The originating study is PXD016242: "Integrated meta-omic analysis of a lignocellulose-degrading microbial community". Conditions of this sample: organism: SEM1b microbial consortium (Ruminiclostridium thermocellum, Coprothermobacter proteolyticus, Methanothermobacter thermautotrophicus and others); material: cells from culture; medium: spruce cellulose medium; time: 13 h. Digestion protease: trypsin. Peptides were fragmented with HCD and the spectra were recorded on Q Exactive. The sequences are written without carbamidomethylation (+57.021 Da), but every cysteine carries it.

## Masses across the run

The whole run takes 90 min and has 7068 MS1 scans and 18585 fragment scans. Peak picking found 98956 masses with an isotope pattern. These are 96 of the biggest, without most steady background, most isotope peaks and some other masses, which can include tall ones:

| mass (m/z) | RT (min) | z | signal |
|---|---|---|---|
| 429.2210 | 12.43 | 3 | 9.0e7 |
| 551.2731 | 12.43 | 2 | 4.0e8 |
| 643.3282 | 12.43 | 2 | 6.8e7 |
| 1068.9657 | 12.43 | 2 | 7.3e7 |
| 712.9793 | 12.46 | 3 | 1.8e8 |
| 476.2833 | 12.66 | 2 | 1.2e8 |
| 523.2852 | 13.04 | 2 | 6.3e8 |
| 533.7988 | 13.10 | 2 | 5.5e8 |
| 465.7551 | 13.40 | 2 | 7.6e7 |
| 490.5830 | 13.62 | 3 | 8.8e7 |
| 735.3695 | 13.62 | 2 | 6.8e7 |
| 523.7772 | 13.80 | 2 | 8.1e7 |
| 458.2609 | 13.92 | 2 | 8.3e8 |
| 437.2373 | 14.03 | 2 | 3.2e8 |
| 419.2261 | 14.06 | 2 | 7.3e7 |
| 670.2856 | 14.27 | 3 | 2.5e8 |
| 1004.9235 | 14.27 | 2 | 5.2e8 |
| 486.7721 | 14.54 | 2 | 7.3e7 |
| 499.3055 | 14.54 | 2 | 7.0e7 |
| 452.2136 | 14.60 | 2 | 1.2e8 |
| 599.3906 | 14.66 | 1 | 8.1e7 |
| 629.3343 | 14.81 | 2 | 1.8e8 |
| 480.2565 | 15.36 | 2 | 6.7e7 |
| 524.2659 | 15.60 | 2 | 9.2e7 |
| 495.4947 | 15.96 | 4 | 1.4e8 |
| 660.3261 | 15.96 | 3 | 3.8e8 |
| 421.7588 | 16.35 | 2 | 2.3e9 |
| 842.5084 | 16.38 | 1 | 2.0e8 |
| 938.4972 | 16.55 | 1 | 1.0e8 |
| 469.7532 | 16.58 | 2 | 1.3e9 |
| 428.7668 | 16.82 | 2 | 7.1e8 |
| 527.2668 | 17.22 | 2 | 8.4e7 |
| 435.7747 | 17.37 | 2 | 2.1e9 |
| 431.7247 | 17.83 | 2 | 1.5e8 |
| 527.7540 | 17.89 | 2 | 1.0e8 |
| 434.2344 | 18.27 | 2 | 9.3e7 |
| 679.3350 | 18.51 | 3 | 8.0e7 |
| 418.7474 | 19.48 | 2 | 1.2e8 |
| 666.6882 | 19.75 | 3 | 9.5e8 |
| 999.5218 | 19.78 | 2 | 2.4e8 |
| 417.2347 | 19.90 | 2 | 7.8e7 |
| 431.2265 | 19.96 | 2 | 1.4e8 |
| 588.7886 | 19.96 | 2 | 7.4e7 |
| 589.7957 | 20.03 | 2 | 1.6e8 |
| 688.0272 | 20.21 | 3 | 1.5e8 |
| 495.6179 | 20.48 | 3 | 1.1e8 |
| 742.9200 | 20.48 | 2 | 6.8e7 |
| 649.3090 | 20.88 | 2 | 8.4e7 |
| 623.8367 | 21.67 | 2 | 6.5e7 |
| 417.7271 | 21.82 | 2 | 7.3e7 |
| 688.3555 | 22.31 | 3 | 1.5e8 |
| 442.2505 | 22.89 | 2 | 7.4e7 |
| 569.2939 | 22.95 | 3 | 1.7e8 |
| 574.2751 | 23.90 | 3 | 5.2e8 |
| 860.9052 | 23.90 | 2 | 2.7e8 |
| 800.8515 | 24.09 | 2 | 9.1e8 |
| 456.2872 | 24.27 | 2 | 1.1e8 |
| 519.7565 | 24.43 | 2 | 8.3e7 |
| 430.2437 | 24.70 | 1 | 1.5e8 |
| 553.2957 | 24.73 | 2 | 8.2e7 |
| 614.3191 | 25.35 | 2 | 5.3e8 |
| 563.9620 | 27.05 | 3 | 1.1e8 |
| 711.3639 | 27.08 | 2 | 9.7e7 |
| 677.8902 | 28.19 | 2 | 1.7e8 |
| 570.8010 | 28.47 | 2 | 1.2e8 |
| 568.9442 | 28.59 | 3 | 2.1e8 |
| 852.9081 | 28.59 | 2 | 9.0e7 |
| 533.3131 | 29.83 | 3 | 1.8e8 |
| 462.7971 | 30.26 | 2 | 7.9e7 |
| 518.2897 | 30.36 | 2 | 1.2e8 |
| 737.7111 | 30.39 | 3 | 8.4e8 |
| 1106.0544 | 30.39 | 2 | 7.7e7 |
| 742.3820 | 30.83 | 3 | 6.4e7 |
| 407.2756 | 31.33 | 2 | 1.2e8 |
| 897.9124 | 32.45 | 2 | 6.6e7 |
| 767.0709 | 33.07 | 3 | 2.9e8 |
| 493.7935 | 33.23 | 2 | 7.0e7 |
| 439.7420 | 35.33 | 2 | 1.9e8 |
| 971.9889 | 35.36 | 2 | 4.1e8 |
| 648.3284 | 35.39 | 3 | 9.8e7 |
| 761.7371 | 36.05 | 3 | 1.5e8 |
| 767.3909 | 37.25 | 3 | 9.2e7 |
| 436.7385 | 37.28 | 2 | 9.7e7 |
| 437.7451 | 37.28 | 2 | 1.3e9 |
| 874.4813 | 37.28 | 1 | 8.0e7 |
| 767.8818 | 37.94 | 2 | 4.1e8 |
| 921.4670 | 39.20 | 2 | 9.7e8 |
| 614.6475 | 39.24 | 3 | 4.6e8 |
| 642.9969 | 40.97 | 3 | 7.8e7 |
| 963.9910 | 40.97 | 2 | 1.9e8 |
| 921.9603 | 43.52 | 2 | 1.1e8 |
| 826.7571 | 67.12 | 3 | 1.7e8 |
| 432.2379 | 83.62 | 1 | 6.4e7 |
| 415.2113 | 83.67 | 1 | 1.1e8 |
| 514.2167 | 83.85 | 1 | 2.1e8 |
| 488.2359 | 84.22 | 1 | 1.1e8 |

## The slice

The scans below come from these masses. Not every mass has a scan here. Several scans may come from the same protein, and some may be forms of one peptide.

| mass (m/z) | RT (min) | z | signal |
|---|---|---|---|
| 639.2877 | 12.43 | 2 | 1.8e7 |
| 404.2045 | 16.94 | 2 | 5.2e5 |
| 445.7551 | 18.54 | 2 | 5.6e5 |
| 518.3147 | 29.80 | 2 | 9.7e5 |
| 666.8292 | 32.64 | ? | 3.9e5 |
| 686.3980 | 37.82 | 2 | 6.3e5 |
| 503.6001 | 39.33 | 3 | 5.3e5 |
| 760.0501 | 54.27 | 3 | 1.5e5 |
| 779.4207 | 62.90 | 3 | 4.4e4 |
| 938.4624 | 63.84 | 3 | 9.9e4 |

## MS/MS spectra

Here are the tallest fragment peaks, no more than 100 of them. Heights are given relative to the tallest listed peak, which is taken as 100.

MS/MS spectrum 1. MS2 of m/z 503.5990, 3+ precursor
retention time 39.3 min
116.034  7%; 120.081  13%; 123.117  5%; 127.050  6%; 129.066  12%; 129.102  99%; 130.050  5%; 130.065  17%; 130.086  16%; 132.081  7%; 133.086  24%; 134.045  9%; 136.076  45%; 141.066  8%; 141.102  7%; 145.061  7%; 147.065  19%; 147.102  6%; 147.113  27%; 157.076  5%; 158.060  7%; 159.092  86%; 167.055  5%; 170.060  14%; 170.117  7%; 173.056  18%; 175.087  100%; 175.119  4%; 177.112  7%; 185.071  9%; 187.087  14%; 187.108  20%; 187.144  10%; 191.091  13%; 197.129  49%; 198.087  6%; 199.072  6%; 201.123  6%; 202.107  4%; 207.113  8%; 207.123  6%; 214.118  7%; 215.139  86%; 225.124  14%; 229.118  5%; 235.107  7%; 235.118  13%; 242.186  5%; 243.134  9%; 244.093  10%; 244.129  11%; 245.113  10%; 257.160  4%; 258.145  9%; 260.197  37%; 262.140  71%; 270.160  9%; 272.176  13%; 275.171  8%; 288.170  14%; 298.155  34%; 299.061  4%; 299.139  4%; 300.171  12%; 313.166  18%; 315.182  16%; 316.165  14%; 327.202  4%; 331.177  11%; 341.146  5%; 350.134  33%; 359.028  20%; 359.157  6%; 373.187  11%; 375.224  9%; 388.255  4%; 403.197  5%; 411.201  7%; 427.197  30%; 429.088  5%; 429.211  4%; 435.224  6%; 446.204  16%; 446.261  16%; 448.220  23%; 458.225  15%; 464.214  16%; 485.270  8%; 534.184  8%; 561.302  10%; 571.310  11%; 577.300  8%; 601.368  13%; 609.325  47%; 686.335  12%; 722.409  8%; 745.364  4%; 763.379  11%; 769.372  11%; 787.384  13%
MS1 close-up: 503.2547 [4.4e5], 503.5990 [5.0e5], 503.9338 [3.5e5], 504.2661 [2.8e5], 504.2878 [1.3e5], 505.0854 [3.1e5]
Fragment annotation: y1-H2O at 129.102, y5 at 609.325, imm Y at 136.076, y2 at 260.197, y1 at 147.113, y1-NH3 at 130.086, y4 at 446.261, b4 at 458.225, b7 at 787.384, b6 at 686.335, b2 at 244.129, b7-H2O at 769.372, b5 at 571.310, y3 at 375.224, y6 at 722.409, b3 at 359.157, b3-H2O at 341.146, y2-H2O at 242.186
Likeliest peptide: KDDVLDTIYADLK
Estimated confidence: near certain, 99%
From: Phosphate transport system regulatory protein PhoU, putative (COPRO5265_0559, B5Y817, Coprothermobacter proteolyticus)

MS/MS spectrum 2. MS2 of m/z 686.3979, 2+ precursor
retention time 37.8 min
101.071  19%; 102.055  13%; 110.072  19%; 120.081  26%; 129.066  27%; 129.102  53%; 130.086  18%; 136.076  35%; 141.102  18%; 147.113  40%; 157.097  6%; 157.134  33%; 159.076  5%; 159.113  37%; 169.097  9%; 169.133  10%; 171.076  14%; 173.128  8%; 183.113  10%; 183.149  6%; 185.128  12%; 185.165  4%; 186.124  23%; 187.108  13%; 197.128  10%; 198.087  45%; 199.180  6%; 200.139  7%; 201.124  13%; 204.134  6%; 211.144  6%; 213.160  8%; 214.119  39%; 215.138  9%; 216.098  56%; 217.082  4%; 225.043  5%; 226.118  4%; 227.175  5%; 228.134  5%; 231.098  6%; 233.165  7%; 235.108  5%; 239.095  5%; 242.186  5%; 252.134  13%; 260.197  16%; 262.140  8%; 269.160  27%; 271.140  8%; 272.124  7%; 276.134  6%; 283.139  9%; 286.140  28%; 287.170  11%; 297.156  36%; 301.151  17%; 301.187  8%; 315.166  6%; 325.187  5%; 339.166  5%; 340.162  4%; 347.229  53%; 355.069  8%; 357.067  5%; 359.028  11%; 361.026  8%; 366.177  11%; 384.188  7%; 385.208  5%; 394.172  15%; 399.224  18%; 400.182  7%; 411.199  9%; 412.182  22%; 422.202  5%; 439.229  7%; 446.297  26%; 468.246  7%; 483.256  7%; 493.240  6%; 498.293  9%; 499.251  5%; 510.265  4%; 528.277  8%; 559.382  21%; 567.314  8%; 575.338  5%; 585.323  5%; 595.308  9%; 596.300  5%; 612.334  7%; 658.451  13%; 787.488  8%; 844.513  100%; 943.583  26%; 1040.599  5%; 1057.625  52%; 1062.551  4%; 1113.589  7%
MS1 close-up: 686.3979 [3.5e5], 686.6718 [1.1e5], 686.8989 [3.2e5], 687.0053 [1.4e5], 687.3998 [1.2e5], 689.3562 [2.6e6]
Fragment annotation: y8 at 844.513, b3 at 216.098, y3 at 347.229, y1-H2O at 129.102, y10 at 1057.625, b3-H2O at 198.087, y1 at 147.113, internal-VN at 214.119, internal-SV-CO at 159.113, b4-H2O at 297.156, internal-VGE at 286.140, b2 at 129.066, y4 at 446.297, y9 at 943.583, internal-VN-CO at 186.124, b5-NH3 at 412.182, y5 at 559.382, a2 at 101.071, y1-NH3 at 130.086, internal-GEVL at 399.224, internal-SVN at 301.151, y2 at 260.197, internal-SV at 187.108, y6 at 658.451, imm E at 102.055, internal-SL at 201.124, a4 at 287.170, internal-SL-H2O at 183.113, internal-SVN-H2O at 283.139, internal-SV-H2O at 169.097, b5-H2O at 411.199, b6 at 528.277, internal-VL at 213.160, internal-SL-CO at 173.128, internal-NVG at 271.140, y7 at 787.488, internal-NVGE at 400.182, b4 at 315.166, internal-VG at 157.097, y10-NH3 at 1040.599, internal-AS at 159.076, y2-H2O at 242.186, internal-VGEV at 385.208, b6-H2O at 510.265, internal-VL-CO at 185.165
Likeliest peptide: GASVNVGEVLVSLK
Estimated confidence: near certain, 99%
From: Biotin/lipoyl attachment domain-containing protein (Cthe_0700, A3DDA6, Acetivibrio thermocellus)

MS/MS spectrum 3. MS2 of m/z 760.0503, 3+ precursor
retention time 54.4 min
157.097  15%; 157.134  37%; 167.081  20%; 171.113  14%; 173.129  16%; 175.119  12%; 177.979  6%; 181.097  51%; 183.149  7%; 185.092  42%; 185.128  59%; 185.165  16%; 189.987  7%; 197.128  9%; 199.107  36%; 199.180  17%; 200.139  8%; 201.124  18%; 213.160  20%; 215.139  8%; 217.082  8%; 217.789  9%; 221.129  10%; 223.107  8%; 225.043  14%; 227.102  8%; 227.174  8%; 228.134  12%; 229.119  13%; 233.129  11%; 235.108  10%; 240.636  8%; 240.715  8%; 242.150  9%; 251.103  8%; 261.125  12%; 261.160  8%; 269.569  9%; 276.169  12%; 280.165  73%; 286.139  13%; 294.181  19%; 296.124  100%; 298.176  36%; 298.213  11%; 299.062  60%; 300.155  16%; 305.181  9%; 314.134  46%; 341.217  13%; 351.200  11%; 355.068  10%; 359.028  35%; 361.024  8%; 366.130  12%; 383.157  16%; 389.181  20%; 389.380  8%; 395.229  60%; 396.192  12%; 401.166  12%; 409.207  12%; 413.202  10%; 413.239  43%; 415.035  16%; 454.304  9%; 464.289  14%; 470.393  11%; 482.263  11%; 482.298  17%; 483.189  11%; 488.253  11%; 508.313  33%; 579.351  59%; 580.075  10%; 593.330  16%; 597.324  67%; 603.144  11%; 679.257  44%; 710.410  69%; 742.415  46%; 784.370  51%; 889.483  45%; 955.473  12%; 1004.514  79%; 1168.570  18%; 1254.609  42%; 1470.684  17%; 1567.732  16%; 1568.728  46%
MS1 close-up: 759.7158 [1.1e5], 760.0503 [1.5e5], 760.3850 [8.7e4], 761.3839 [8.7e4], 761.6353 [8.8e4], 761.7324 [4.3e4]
Fragment annotation: internal-DPT-H2O at 296.124, y8 at 1004.514, internal-PTV-H2O at 280.165, b7 at 710.410, y3 at 395.229, b2 at 185.128, y5 at 579.351, y13^2+ at 784.370, y13 13C at 1568.728, internal-DPT at 314.134, y6 at 742.415, y7 at 889.483, internal-PSESYD at 679.257, b4 at 413.239, y10 at 1254.609, a2 at 157.134, internal-PTV at 298.176, y4 at 508.313, y2 at 294.181, y12 at 1470.684, internal-AID at 300.155, b6-H2O at 593.330, y13 at 1567.732, internal-PSES at 401.166, y2-H2O at 276.169, internal-SYD at 366.130, internal-PTVPS at 482.263, b3 at 298.213, internal-DPTV at 413.202
Likeliest peptide: IAIDPTVPSESYDFYALTFK picked at isotope +1
Estimated confidence: near certain, 99%
From: Phosphate transport system regulatory protein PhoU, putative (COPRO5265_0559, B5Y817, Coprothermobacter proteolyticus)

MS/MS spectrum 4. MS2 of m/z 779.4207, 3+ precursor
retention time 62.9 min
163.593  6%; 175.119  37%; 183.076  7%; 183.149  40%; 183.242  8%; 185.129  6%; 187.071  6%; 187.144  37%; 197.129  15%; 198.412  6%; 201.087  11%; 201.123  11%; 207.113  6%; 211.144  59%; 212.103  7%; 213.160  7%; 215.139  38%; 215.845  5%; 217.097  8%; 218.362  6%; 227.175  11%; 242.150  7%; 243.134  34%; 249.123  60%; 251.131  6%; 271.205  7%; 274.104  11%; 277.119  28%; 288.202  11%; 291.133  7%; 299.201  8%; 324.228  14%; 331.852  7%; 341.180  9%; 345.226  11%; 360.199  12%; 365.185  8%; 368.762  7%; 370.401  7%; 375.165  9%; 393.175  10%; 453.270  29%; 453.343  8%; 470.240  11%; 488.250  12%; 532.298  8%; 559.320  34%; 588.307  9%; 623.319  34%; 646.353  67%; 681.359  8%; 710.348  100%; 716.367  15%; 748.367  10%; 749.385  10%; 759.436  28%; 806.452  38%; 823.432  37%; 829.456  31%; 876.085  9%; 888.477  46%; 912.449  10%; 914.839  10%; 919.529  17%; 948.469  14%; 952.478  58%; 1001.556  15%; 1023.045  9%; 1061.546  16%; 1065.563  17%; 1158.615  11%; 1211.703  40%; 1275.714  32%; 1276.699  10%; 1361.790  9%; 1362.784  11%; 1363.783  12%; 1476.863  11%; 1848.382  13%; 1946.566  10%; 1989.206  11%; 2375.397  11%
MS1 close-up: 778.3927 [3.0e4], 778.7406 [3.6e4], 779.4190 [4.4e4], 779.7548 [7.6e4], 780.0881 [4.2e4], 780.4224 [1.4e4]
Fragment annotation: y6 at 710.348, y6-CH4SO at 646.353, y8 at 952.478, y8-CH4SO at 888.477, y11-CH4SO at 1211.703, y1 at 175.119, y7 at 823.432, y5 at 623.319, y5-CH4SO at 559.320, y11 at 1275.714, internal-EIPL at 453.270, y7-CH4SO at 759.436, y9 at 1065.563, b10 at 1061.546, internal-IPL at 324.228, b9 at 948.469, b5-H2O at 488.250, b11 at 1158.615, y2 at 288.202, b4 at 393.175, b4-H2O at 375.165, a4 at 365.185, b2-H2O at 217.097, a2 at 207.113
Likeliest peptide: FSASILEAEIPLIEISSTM[Oxidation]IR
Estimated confidence: near certain, 99%
From: Probable nicotinate-nucleotide adenylyltransferase (nadD, A3DEU4, Acetivibrio thermocellus)

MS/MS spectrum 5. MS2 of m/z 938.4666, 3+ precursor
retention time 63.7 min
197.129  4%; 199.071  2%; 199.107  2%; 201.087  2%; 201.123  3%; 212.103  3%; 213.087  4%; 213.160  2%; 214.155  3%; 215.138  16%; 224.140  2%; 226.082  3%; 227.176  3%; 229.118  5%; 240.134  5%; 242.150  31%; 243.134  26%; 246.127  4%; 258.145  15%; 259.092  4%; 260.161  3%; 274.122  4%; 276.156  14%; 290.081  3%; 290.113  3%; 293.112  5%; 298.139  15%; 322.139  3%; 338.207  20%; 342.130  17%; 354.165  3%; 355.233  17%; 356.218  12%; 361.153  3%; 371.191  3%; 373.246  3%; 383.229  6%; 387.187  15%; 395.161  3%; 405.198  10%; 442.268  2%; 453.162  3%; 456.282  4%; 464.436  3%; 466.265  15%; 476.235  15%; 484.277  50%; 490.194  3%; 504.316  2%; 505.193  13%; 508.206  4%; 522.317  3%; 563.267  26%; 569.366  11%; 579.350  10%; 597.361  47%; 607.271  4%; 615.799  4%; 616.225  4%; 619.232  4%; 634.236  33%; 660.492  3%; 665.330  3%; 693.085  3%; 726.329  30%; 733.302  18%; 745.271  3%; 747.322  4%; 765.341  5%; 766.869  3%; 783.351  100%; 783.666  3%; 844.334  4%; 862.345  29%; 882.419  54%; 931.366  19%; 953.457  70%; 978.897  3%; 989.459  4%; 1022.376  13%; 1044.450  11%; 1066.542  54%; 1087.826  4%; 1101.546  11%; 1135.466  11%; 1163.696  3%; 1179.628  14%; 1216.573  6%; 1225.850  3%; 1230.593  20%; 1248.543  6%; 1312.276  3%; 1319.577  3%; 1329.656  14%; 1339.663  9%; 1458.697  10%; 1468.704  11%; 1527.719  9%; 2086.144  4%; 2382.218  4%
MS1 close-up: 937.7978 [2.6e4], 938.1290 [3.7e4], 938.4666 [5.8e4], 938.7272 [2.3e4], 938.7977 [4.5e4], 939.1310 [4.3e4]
Fragment annotation: none
Likeliest peptide: unknown

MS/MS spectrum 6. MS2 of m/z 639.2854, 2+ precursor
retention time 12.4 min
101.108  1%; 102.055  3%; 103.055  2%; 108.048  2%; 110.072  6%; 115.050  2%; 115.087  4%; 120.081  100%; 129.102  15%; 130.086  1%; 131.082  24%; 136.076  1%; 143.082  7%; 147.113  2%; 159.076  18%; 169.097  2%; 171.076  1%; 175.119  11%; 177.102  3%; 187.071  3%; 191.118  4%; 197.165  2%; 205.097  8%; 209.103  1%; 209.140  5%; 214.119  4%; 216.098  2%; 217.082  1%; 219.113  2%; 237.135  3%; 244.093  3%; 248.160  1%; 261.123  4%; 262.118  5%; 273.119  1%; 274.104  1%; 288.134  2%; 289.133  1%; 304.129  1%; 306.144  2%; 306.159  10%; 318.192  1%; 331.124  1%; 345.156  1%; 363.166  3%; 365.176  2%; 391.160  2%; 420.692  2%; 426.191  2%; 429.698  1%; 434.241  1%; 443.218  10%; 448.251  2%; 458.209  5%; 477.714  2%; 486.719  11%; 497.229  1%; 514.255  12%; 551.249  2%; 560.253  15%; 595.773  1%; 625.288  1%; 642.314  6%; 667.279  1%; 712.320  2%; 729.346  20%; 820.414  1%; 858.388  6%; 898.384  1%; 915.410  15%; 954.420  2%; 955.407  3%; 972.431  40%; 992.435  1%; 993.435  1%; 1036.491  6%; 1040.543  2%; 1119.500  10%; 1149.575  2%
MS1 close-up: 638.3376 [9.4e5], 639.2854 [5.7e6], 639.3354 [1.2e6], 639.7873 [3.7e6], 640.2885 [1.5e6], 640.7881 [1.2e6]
Fragment annotation: none
Likeliest peptide: no confident match

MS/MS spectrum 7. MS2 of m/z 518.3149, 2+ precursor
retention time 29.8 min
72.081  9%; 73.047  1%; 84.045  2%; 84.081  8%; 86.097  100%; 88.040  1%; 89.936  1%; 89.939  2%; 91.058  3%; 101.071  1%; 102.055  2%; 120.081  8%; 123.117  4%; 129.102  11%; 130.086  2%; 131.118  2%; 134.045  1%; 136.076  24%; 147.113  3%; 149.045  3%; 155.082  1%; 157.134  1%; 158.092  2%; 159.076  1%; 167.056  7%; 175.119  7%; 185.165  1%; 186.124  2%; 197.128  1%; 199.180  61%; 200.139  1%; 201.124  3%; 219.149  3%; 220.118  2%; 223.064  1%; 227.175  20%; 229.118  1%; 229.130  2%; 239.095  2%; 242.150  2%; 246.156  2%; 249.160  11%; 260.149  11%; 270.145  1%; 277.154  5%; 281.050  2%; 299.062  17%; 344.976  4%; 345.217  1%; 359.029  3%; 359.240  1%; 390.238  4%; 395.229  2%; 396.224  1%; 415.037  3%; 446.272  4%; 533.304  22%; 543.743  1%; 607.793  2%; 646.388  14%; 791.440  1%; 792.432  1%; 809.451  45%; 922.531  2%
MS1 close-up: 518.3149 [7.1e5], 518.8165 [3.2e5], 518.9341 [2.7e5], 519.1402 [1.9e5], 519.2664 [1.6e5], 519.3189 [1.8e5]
Fragment annotation: imm L/I at 86.097, a2 at 199.180, y7 at 809.451, imm Y at 136.076, y5 at 533.304, b2 at 227.175, y6 at 646.388, internal-IY-CO at 249.160, y1 at 175.119, internal-IY at 277.154, b3 at 390.238, y4 at 446.272, internal-LS at 201.124, y2-NH3 at 229.130, y1-NH3 at 158.092, y2 at 246.156, y8 at 922.531, y3 at 359.240, y7-NH3 at 792.432, y7-H2O^2+ at 396.224, y7-H2O at 791.440
Likeliest peptide: LIYLSSLAR
Estimated confidence: near certain, 99%
From: Phosphate transport system regulatory protein PhoU, putative (COPRO5265_0559, B5Y817, Coprothermobacter proteolyticus)

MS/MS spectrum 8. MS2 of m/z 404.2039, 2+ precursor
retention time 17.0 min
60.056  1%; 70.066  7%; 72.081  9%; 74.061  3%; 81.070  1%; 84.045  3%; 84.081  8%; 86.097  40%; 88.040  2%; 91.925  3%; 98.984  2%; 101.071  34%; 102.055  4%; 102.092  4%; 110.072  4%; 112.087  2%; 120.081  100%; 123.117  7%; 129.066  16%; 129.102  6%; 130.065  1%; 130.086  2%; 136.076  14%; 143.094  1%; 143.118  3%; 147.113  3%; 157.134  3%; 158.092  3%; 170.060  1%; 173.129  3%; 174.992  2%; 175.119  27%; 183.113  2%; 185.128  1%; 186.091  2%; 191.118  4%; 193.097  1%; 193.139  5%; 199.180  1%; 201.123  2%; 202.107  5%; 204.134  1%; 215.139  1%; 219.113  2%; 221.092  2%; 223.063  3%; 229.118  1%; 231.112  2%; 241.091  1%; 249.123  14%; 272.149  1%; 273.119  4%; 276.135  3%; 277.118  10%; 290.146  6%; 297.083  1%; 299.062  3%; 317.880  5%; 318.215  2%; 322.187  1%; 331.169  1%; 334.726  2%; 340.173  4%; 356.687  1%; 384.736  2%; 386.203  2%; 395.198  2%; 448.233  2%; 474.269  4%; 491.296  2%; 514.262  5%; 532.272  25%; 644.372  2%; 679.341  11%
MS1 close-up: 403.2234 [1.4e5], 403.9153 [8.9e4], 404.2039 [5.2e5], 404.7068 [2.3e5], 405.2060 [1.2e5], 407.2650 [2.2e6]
Fragment annotation: none
Likeliest peptide: no confident match

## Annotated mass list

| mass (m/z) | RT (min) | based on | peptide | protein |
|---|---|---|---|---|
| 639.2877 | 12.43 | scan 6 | unlabelled | - |
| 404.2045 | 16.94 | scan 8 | unlabelled | - |
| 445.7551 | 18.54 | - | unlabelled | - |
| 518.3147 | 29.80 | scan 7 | LIYLSSLAR | Phosphate transport system regulatory protein PhoU, putative (B5Y817) |
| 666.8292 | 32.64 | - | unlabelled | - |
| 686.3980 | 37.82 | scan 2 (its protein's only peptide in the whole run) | GASVNVGEVLVSLK | Biotin/lipoyl attachment domain-containing protein (A3DDA6) (rests on one peptide) |
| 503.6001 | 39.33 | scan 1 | KDDVLDTIYADLK | Phosphate transport system regulatory protein PhoU, putative (B5Y817) |
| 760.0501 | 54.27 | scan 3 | IAIDPTVPSESYDFYALTFK picked at isotope +1 | Phosphate transport system regulatory protein PhoU, putative (B5Y817) |
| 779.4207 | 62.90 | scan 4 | FSASILEAEIPLIEISSTM[Oxidation]IR | nadD |
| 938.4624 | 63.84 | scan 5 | unlabelled | - |

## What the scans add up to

- Scans 1, 3 and 7: 3 peptides of Phosphate transport system regulatory protein PhoU, putative (COPRO5265_0559, B5Y817, Coprothermobacter proteolyticus). These scans cover residues 12-20, 96-115 and 146-158 of its 209 residues.